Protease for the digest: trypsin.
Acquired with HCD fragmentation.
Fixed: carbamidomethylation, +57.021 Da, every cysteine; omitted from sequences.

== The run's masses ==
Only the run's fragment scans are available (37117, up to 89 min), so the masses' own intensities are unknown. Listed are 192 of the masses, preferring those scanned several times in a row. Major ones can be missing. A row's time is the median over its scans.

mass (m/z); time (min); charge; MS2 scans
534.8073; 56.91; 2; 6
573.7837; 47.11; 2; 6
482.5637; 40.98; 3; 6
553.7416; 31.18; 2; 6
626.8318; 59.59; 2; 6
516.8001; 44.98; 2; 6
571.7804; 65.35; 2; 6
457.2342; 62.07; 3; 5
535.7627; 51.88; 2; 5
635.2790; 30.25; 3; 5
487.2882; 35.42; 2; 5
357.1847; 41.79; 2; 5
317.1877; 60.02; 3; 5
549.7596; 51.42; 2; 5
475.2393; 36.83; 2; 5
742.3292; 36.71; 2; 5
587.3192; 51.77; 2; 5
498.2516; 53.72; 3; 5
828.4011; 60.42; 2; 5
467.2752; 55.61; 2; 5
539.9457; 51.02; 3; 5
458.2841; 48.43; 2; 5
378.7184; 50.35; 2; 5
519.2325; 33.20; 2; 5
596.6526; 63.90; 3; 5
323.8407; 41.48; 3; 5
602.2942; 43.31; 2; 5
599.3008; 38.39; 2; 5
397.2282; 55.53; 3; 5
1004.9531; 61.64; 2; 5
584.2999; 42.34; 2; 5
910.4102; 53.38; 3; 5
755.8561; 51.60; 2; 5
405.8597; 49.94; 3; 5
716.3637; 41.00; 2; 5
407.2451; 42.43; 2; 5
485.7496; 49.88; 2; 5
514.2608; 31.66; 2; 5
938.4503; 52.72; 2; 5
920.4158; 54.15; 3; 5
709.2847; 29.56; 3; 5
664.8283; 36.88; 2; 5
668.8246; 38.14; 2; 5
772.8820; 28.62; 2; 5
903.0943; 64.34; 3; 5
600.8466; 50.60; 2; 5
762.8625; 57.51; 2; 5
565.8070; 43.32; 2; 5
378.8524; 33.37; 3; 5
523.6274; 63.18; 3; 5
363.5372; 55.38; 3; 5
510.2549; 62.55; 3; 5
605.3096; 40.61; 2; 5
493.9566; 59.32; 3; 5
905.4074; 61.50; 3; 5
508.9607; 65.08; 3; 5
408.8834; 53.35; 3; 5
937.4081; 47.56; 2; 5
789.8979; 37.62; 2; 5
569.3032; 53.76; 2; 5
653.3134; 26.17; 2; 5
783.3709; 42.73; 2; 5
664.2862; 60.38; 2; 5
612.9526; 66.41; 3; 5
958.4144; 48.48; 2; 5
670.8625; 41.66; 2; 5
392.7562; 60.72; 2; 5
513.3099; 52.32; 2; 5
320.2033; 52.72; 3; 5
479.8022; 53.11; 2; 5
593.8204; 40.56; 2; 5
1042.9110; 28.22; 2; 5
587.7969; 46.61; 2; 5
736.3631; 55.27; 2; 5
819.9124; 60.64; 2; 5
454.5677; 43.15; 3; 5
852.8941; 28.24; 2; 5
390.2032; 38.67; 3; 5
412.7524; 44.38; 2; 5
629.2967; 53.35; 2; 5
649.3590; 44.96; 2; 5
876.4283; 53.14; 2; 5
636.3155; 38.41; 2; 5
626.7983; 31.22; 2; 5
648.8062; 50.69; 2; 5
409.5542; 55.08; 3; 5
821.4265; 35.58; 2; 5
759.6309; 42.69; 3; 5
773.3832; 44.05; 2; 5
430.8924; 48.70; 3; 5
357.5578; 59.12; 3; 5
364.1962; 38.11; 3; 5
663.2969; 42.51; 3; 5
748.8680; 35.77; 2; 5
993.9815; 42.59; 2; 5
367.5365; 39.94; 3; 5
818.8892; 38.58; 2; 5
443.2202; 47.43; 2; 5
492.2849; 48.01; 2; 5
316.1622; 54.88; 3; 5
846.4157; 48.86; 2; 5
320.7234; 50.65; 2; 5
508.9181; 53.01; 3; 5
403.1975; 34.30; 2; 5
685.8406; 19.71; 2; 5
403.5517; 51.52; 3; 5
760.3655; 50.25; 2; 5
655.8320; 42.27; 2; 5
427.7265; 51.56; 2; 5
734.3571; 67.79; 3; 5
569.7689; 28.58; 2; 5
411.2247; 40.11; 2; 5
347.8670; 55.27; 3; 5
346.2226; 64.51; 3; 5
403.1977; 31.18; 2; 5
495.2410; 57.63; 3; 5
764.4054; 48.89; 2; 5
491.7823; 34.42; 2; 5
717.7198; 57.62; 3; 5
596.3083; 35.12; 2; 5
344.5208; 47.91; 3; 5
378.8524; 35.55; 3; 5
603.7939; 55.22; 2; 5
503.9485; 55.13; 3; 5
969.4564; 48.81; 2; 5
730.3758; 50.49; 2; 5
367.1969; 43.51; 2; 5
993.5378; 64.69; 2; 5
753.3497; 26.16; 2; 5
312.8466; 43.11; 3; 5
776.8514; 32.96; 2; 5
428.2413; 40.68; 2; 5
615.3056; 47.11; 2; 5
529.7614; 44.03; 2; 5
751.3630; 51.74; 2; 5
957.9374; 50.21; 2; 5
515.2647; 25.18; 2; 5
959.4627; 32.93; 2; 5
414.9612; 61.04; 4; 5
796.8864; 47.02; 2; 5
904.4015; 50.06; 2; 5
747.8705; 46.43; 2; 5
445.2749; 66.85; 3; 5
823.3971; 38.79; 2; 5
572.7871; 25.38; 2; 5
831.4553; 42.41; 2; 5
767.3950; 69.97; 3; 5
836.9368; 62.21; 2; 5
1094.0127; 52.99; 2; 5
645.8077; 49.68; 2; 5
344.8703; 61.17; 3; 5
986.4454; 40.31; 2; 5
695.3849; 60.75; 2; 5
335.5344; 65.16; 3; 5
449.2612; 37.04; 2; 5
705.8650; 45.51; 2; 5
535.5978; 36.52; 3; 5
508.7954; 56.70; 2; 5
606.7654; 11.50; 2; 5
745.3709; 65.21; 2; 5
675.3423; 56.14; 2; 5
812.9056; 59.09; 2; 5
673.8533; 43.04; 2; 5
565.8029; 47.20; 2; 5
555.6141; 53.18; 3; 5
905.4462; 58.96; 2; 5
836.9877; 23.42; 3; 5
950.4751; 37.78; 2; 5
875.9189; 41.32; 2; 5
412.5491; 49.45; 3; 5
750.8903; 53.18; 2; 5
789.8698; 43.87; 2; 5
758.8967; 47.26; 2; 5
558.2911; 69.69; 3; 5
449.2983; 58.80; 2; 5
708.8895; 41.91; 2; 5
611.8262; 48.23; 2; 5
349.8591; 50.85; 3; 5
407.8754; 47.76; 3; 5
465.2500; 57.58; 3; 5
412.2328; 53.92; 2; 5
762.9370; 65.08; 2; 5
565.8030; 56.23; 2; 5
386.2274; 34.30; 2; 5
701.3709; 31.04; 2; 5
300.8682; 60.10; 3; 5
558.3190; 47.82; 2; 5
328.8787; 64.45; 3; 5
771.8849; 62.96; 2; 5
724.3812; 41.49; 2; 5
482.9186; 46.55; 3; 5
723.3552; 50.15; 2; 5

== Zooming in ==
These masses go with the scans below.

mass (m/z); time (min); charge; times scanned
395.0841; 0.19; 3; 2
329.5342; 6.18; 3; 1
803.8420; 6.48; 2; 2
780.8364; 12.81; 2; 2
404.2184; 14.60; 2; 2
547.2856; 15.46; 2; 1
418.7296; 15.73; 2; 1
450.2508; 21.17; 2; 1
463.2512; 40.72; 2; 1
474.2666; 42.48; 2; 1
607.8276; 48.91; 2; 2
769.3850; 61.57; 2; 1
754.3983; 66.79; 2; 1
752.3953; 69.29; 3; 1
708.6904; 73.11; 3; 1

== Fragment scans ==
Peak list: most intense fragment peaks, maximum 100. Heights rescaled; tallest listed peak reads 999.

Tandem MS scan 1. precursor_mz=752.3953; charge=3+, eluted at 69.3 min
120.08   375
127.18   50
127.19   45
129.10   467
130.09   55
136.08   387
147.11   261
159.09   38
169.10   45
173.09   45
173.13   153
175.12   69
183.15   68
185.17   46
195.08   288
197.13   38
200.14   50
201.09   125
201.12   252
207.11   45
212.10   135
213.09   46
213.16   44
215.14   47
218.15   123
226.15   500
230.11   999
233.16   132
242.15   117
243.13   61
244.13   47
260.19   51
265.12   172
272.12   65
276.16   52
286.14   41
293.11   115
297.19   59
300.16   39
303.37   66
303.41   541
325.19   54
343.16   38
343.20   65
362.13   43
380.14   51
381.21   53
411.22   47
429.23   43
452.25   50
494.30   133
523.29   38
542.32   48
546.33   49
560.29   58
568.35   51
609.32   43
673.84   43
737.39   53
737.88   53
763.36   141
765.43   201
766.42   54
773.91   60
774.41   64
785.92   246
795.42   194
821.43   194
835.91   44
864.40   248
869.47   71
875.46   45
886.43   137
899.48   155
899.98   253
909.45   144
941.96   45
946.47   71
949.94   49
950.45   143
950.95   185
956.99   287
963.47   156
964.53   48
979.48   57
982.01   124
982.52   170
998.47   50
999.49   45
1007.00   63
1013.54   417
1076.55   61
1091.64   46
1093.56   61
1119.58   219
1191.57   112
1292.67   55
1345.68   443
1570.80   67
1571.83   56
Possible sequences:
- TQLDGVAPKPEPINWDLYAK [99%]
Peak labels:
* 129.10 = y1-H2O
* 130.09 = y1-NH3
* 136.08 = imm(Y)
* 147.11 = y1
* 159.09 = imm(W)
* 200.14 = y2-H2O
* 201.12 = y2-NH3
* 212.10 = b2-H2O
* 213.09 = b2-NH3
* 218.15 = y2
* 230.11 = b2
* 272.12 = int DGV
* 286.14 = int LDG
* 297.19 = int APK
* 325.19 = b3-H2O
* 343.16 = int DGVA
* 343.20 = b3
* 381.21 = y3
* 452.25 = int PKPE
* 494.30 = y4
* 560.29 = y9(2+)
* 609.32 = y5
* 737.39 = y12(2+)
* 737.88 = y12(2+) iso1
* 785.92 = y13(2+)
* 821.43 = y14(2+)
* 899.48 = y16(2+)
* 899.98 = y16(2+) iso1
* 909.45 = y7
* 956.99 = y17(2+)
* 1013.54 = y18(2+)
* 1119.58 = y9
* 1345.68 = y11

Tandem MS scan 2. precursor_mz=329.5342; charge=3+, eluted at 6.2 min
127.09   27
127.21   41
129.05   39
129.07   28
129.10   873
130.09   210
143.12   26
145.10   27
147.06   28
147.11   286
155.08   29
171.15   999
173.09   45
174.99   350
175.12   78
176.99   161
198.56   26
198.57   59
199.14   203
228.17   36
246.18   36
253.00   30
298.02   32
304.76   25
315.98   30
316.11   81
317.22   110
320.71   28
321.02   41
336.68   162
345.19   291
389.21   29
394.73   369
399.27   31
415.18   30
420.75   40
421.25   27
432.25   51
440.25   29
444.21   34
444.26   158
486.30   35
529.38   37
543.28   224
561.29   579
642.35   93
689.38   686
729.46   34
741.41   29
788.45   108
Possible sequences:
- VVVKEDAVK [99%]
Peak labels:
* 129.10 = y1-H2O
* 130.09 = y1-NH3
* 147.11 = y1
* 171.15 = a2
* 199.14 = b2
* 228.17 = y2-H2O
* 246.18 = y2
* 316.11 = int EDA
* 317.22 = y3
* 336.68 = y6-NH3(2+)
* 345.19 = y6(2+)
* 394.73 = y7(2+)
* 415.18 = int EDAV
* 432.25 = y4
* 444.26 = y8(2+)
* 543.28 = y5-H2O
* 561.29 = y5
* 689.38 = y6
* 741.41 = b7
* 788.45 = y7

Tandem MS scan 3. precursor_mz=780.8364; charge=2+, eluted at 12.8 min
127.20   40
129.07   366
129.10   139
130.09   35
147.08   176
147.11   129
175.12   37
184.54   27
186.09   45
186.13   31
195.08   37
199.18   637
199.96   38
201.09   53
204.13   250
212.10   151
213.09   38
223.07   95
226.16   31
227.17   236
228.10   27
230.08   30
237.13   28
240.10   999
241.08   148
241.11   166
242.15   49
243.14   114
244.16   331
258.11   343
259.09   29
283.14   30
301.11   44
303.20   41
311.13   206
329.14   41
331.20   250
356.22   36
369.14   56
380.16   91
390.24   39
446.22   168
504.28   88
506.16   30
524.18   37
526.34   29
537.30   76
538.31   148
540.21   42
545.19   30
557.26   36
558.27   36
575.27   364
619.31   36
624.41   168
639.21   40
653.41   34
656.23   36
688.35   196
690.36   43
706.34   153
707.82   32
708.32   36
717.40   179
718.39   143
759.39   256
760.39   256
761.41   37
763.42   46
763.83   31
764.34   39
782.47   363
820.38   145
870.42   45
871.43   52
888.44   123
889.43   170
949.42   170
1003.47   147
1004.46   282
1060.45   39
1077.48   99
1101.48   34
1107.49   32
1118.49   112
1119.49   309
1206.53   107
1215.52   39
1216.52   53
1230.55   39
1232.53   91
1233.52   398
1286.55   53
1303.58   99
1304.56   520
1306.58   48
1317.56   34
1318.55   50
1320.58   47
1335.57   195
Possible sequences:
- EQANDDEAIEDSPK [99%]
Peak labels:
* 129.10 = y1-H2O
* 130.09 = y1-NH3
* 147.11 = y1
* 226.16 = y2-H2O
* 240.10 = b2-H2O
* 241.08 = b2-NH3
* 244.16 = y2
* 258.11 = b2
* 301.11 = int AND
* 311.13 = b3-H2O
* 329.14 = b3
* 331.20 = y3
* 446.22 = y4
* 540.21 = b5-H2O
* 557.26 = y5-H2O
* 575.27 = y5
* 688.35 = y6
* 759.39 = y7
* 870.42 = y8-H2O
* 888.44 = y8
* 1003.47 = y9
* 1118.49 = y10
* 1215.52 = y11-NH3
* 1216.52 = y11-NH3 iso1
* 1232.53 = y11
* 1286.55 = y12-NH3
* 1303.58 = y12

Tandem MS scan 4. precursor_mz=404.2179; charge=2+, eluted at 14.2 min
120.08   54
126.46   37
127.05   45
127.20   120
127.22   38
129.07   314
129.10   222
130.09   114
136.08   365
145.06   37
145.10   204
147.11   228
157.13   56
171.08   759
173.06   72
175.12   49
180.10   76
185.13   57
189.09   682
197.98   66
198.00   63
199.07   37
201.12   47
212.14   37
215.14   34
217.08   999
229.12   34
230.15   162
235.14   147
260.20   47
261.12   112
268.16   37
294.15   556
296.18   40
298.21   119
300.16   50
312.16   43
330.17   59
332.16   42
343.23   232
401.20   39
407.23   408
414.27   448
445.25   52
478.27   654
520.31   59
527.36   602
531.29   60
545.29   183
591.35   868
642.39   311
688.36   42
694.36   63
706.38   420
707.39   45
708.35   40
Possible sequences:
- TDLALM[+15.9949]K [99%]
Peak labels:
* 129.10 = y1-H2O
* 130.09 = y1-NH3
* 147.11 = y1
* 157.13 = int LA-CO
* 185.13 = int LA
* 189.09 = a2
* 199.07 = b2-H2O
* 201.12 = int DL-CO
* 217.08 = b2
* 229.12 = int DL
* 230.15 = y2-CH4SO
* 261.12 = int LM[+15.9949]
* 294.15 = y2
* 296.18 = y5(2+)
* 298.21 = int LAL
* 312.16 = b3-H2O
* 330.17 = b3
* 332.16 = int ALM[+15.9949]
* 343.23 = y3-CH4SO
* 401.20 = b4
* 407.23 = y3
* 414.27 = y4-CH4SO
* 445.25 = int LALM[+15.9949]
* 478.27 = y4
* 527.36 = y5-CH4SO
* 591.35 = y5
* 688.36 = y6-H2O
* 706.38 = y6

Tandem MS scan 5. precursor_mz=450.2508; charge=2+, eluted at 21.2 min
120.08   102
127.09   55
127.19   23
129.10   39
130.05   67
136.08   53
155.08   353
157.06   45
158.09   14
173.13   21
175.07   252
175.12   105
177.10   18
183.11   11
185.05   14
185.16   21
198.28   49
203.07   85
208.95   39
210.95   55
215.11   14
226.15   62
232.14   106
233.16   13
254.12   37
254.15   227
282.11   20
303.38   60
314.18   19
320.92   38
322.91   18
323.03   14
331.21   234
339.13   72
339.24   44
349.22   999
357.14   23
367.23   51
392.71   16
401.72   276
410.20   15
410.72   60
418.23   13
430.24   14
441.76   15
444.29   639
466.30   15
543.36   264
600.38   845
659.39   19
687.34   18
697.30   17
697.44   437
Possible sequences:
- DSPGVIVGR [99%]
Peak labels:
* 127.09 = int PG-CO
* 155.08 = int PG
* 158.09 = y1-NH3
* 175.07 = a2
* 175.12 = y1
* 185.05 = b2-H2O
* 203.07 = b2
* 215.11 = y2-NH3
* 232.14 = y2
* 254.15 = int PGV
* 282.11 = b3-H2O
* 314.18 = y3-NH3
* 331.21 = y3
* 339.13 = b4-H2O
* 349.22 = y7(2+)
* 357.14 = b4
* 367.23 = int PGVI
* 444.29 = y4
* 466.30 = int PGVIV
* 543.36 = y5
* 600.38 = y6
* 697.44 = y7

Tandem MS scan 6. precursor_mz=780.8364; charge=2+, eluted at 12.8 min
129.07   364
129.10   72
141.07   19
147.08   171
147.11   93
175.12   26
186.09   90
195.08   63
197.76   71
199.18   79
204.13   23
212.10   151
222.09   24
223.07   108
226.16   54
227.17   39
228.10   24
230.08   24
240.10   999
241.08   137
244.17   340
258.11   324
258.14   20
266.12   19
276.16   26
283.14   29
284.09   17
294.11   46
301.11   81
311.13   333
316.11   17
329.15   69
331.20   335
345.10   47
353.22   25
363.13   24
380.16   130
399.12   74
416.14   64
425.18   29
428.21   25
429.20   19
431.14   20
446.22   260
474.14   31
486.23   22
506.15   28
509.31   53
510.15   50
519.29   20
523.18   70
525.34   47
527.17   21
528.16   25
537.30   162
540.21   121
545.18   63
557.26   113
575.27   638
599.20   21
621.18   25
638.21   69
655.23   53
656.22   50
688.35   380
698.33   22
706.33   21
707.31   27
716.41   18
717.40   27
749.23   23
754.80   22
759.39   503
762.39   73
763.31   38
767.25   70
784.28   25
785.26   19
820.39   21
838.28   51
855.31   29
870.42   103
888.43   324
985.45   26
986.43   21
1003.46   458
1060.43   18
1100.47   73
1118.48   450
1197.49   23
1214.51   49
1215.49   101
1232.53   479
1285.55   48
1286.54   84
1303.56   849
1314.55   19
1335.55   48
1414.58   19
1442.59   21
The same precursor as scan 3 and at about the same time. Shared peaks include that scan's y5, y6, y7, y8, y9, y10, y11 and y12.
Possible sequences:
- EQANDDEAIEDSPK [99%]
Peak labels:
* 129.10 = y1-H2O
* 147.11 = y1
* 186.09 = int AN
* 226.16 = y2-H2O
* 230.08 = int ND
* 240.10 = b2-H2O
* 241.08 = b2-NH3
* 244.17 = y2
* 258.11 = b2
* 301.11 = int AND
* 311.13 = b3-H2O
* 316.11 = int DEA
* 329.15 = b3
* 331.20 = y3
* 345.10 = int NDD
* 416.14 = int ANDD
* 425.18 = b4-H2O
* 428.21 = y4-H2O
* 429.20 = y4-NH3
* 431.14 = int DDEA
* 446.22 = y4
* 474.14 = int NDDE
* 540.21 = b5-H2O
* 557.26 = y5-H2O
* 575.27 = y5
* 655.23 = b6-H2O
* 656.22 = b6-NH3
* 688.35 = y6
* 707.31 = y13-H2O(2+)
* 759.39 = y7
* 784.28 = b7-H2O
* 785.26 = b7-NH3
* 855.31 = b8-H2O
* 870.42 = y8-H2O
* 888.43 = y8
* 985.45 = y9-H2O
* 986.43 = y9-NH3
* 1003.46 = y9
* 1100.47 = y10-H2O
* 1118.48 = y10
* 1214.51 = y11-H2O
* 1215.49 = y11-NH3
* 1232.53 = y11
* 1285.55 = y12-H2O
* 1286.54 = y12-NH3
* 1303.56 = y12

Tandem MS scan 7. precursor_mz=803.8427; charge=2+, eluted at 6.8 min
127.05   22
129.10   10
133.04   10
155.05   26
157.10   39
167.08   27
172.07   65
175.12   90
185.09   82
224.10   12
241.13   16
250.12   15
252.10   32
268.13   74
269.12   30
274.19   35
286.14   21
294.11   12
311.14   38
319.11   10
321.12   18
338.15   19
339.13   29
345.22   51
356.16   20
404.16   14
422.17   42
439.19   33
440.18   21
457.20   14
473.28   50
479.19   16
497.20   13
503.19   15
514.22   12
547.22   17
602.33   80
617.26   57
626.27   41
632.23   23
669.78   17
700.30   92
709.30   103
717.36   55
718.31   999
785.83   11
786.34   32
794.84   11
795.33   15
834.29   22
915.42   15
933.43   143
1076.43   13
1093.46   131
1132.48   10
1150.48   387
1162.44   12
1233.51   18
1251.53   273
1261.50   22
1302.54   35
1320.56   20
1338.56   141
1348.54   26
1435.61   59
Possible sequences: no peptide assigned

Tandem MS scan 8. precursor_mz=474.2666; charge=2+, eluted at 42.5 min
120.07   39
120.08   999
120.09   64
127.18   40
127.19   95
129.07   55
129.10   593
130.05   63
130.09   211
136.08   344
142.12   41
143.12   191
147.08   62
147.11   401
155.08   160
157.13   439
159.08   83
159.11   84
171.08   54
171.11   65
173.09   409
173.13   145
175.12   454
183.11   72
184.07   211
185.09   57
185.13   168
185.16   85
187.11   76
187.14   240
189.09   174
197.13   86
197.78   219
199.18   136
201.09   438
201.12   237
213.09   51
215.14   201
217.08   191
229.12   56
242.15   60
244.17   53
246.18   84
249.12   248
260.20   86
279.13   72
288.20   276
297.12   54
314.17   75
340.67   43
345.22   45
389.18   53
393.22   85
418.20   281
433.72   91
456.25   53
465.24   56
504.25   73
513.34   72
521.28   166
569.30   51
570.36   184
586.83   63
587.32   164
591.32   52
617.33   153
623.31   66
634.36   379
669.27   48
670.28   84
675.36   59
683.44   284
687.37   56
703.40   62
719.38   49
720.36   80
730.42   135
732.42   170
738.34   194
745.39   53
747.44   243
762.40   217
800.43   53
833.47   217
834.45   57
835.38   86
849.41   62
Possible sequences:
- AEILQM[+15.9949]VK [95%]
Peak labels:
* 129.10 = y1-H2O
* 130.09 = y1-NH3
* 147.11 = y1
* 173.09 = a2
* 201.09 = b2
* 246.18 = y2
* 314.17 = b3
* 389.18 = int LQM[+15.9949]
* 393.22 = y3
* 521.28 = y4
* 570.36 = y5-CH4SO
* 617.33 = y5-NH3
* 634.36 = y5
* 683.44 = y6-CH4SO
* 730.42 = y6-NH3
* 747.44 = y6

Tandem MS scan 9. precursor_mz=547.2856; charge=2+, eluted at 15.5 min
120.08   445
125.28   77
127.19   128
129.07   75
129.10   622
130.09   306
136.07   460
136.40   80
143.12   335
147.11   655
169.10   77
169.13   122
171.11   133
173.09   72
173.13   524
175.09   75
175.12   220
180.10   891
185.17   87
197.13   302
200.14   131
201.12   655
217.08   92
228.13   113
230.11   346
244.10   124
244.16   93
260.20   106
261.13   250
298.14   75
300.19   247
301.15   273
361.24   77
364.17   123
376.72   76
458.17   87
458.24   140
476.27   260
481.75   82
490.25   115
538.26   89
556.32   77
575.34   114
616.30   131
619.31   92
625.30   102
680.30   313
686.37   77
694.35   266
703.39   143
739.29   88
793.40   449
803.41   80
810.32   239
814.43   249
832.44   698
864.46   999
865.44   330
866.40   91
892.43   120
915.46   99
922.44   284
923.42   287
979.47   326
Possible sequences:
- LM[+15.9949]EQVDTIK picked at isotope +1 [99%]
Peak labels:
* 129.10 = y1-H2O
* 130.09 = y1-NH3
* 147.11 = y1
* 197.13 = b2-CH4SO
* 260.20 = y2
* 261.13 = b2
* 361.24 = y3
* 458.24 = y8-CH4SO(2+)
* 476.27 = y4
* 490.25 = y8(2+)
* 575.34 = y5
* 686.37 = y6-NH3
* 703.39 = y6
* 814.43 = y7-H2O
* 832.44 = y7
* 979.47 = y8

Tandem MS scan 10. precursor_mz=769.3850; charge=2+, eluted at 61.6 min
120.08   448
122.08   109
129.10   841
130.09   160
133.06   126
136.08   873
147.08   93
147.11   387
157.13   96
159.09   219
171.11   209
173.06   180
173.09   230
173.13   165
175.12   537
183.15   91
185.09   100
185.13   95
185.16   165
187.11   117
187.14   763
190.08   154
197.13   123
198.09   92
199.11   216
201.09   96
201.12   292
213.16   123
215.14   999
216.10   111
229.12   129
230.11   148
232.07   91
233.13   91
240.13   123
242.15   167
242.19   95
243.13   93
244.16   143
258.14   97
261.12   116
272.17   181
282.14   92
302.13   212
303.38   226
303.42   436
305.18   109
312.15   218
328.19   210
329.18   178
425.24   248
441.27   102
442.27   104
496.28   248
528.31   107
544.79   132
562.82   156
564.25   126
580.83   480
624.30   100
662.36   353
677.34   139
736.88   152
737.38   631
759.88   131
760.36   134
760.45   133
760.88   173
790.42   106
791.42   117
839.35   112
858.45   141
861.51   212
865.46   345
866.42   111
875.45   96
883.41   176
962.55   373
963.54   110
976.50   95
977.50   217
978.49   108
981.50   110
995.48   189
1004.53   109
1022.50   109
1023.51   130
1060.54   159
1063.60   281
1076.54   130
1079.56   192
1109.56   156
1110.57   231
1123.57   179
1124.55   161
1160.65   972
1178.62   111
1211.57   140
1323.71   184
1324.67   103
Possible sequences:
- TAELKEIEGFDASK [70%]
Peak labels:
* 120.08 = imm(F)
* 129.10 = y1-H2O
* 130.09 = y1-NH3
* 147.11 = y1
* 173.09 = b2
* 302.13 = b3
* 305.18 = y3
* 624.30 = y6
* 760.88 = precursor-NH3(2+)
* 866.42 = y8
* 995.48 = y9
* 1123.57 = y10

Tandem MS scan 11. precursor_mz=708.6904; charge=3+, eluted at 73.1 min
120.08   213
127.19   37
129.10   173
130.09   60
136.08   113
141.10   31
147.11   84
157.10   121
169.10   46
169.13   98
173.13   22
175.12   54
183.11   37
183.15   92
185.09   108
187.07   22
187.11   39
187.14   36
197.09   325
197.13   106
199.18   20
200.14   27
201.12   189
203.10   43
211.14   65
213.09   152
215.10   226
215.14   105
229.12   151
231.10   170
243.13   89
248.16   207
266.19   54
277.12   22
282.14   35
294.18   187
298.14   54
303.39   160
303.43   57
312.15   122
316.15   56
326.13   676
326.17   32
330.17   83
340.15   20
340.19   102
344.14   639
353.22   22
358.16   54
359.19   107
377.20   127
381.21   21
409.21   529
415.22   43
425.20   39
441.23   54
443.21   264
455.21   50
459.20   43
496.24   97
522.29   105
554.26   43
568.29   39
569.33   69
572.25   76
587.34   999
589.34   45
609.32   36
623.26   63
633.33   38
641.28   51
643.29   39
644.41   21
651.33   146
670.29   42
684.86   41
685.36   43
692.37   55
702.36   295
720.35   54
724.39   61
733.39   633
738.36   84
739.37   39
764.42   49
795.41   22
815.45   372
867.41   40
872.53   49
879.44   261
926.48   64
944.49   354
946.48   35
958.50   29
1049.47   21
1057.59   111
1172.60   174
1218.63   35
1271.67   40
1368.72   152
Possible sequences:
- [+42.0106]-ATEVESPPVDIEIDPIETK [99%]
Peak labels:
* 129.10 = y1-H2O
* 130.09 = y1-NH3
* 147.11 = y1
* 157.10 = int SP-CO
* 169.13 = int PV-CO
* 183.15 = int PI-CO
* 185.09 = int SP
* 187.11 = a2
* 197.09 = b2-H2O
* 197.13 = int PV
* 201.12 = int EV-CO
* 203.10 = int TE-CO
* 211.14 = int PI
* 213.09 = int DP
* 215.10 = b2
* 215.14 = int IE-CO
* 229.12 = int EV
* 231.10 = int TE
* 243.13 = int IE
* 248.16 = y2
* 282.14 = int SPP
* 294.18 = int PPV
* 312.15 = int PVD
* 316.15 = a3
* 326.13 = b3-H2O
* 326.17 = int IDP
* 330.17 = int TEV
* 340.15 = int EVE-H2O
* 340.19 = int PIE
* 344.14 = b3
* 358.16 = int EVE
* 359.19 = y3-H2O
* 377.20 = y3
* 381.21 = int SPPV
* 409.21 = int PPVD
* 415.22 = a4
* 425.20 = b4-H2O
* 441.23 = int PIET
* 443.21 = b4
* 455.21 = int EIDP
* 522.29 = int PPVDI
* 569.33 = y5-H2O
* 572.25 = b5
* 587.34 = y5
* 641.28 = b6-H2O
* 651.33 = int PPVDIE
* 684.86 = y12(2+)
* 685.36 = y12(2+) iso1
* 702.36 = y6
* 724.39 = y13-H2O(2+)
* 733.39 = y13(2+)
* 815.45 = y7
* 926.48 = y8-H2O
* 944.49 = y8
* 946.48 = y17-H2O(2+)
* 1049.47 = b10-H2O
* 1172.60 = y10
* 1271.67 = y11
* 1368.72 = y12

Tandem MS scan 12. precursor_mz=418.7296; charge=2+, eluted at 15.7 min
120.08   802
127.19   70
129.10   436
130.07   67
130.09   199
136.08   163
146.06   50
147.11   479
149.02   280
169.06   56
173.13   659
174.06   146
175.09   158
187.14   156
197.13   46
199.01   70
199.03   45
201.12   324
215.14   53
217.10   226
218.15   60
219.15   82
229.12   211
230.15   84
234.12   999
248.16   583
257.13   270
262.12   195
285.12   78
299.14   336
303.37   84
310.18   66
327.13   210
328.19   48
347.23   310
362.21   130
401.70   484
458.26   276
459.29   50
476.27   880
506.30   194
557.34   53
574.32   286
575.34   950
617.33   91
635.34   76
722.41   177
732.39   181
Possible sequences:
- NFVEVTK [99%]
Peak labels:
* 120.08 = imm(F)
* 129.10 = y1-H2O
* 130.09 = y1-NH3
* 147.11 = y1
* 173.13 = int VT-CO
* 201.12 = int VT
* 229.12 = int VE
* 230.15 = y2-H2O
* 234.12 = a2
* 248.16 = y2
* 262.12 = b2
* 347.23 = y3
* 458.26 = y4-H2O
* 476.27 = y4
* 575.34 = y5
* 722.41 = y6

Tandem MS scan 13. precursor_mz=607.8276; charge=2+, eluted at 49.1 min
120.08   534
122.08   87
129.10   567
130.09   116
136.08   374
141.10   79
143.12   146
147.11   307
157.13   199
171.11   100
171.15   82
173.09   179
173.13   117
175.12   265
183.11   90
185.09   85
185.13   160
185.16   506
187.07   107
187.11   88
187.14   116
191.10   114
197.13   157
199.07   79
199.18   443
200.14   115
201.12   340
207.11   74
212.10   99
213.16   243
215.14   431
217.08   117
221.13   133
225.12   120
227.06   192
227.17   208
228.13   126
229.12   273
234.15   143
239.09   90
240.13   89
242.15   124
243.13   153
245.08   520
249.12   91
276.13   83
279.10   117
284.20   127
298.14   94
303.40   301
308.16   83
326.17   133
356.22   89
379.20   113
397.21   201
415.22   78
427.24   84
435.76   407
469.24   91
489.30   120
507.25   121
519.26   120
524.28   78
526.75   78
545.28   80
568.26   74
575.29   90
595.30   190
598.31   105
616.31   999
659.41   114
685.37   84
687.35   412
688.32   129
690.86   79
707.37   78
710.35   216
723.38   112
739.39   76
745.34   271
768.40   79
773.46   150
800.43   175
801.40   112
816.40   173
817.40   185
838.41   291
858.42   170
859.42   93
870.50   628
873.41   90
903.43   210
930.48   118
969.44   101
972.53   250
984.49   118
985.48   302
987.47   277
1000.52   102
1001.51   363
Possible sequences:
- LIELGPEEGEK picked at isotope +1 [65%]
Peak labels:
* 129.10 = y1-H2O
* 130.09 = y1-NH3
* 147.11 = y1
* 199.18 = a2
* 227.17 = b2
* 356.22 = b3
* 598.31 = precursor-H2O(2+)
* 688.32 = y6
* 745.34 = y7
* 858.42 = y8
* 987.47 = y9

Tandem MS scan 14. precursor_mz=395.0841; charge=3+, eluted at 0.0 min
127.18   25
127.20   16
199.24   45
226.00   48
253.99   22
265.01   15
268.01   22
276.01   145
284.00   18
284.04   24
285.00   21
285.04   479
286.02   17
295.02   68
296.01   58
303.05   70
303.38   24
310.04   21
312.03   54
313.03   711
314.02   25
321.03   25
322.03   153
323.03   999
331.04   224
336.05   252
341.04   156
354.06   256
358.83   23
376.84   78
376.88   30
Possible sequences: no confident match

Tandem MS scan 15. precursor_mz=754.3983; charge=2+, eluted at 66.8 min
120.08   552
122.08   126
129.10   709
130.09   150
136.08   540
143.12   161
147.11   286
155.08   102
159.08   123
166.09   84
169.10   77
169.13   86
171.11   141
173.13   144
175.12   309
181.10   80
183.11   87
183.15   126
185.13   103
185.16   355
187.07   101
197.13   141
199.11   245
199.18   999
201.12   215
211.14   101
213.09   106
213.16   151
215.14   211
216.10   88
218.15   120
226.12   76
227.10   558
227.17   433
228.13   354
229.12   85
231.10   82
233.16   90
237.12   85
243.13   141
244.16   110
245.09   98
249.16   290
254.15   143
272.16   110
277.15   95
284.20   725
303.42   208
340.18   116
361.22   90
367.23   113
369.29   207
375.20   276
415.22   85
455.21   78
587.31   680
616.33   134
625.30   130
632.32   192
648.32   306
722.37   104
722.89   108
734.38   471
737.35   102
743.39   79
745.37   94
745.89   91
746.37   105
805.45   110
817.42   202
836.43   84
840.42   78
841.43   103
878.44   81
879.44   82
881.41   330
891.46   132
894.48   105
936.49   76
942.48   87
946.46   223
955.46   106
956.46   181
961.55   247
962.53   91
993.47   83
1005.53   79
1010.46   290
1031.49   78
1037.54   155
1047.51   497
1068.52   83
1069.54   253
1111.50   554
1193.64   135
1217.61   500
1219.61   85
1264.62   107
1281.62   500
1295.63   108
Possible sequences:
- LIGLTEM[+15.9949]FPESVR [99%]
Peak labels:
* 120.08 = imm(F)
* 175.12 = y1
* 199.18 = a2
* 227.17 = b2
* 254.15 = int GLT-H2O
* 272.16 = int GLT
* 284.20 = b3
* 361.22 = y3
* 587.31 = y5
* 734.38 = y6
* 745.89 = precursor-NH3(2+)
* 817.42 = y7-CH4SO
* 881.41 = y7
* 946.46 = y8-CH4SO
* 1010.46 = y8
* 1047.51 = y9-CH4SO
* 1111.50 = y9
* 1217.61 = y11-CH4SO
* 1281.62 = y11

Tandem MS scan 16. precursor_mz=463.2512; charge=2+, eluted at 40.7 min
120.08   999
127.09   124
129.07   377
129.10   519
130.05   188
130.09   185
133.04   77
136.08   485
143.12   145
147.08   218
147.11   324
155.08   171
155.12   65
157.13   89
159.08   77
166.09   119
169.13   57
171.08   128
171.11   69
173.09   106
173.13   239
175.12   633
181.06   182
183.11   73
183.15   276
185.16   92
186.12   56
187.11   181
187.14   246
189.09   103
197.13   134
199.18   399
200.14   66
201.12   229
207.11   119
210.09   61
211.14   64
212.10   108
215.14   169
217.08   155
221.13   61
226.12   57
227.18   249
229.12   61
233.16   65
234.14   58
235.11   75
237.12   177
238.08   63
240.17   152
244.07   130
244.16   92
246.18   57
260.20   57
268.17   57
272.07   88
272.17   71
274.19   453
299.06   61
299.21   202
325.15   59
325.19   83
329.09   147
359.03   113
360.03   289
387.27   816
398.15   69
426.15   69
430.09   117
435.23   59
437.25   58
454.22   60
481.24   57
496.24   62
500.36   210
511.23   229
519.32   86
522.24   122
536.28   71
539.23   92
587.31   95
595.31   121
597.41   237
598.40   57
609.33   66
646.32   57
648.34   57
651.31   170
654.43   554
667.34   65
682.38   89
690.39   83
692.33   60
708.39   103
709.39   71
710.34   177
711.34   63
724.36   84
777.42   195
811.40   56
Possible sequences:
- [-17.0265]-QCGPILVR [99%]
Peak labels:
* 133.04 = imm(C(cam))
* 175.12 = y1
* 244.07 = a2
* 268.17 = int GPI
* 272.07 = b2
* 274.19 = y2
* 299.21 = y5(2+)
* 329.09 = b3
* 387.27 = y3
* 398.15 = a4
* 426.15 = b4
* 500.36 = y4
* 511.23 = a5
* 539.23 = b5
* 597.41 = y5
* 654.43 = y6

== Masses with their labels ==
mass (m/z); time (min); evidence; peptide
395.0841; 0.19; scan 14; not assigned
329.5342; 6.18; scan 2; VVVKEDAVK
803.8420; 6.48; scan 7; not assigned
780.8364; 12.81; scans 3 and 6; EQANDDEAIEDSPK
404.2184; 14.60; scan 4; TDLALM[+15.9949]K
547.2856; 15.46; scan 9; LM[+15.9949]EQVDTIK picked at isotope +1
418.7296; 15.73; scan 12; NFVEVTK
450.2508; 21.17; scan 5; DSPGVIVGR
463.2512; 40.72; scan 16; [-17.0265]-QCGPILVR
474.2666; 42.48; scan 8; AEILQM[+15.9949]VK
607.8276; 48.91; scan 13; LIELGPEEGEK picked at isotope +1 (uncertain)
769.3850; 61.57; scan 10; TAELKEIEGFDASK (uncertain)
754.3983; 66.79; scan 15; LIGLTEM[+15.9949]FPESVR
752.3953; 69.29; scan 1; TQLDGVAPKPEPINWDLYAK
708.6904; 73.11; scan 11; [+42.0106]-ATEVESPPVDIEIDPIETK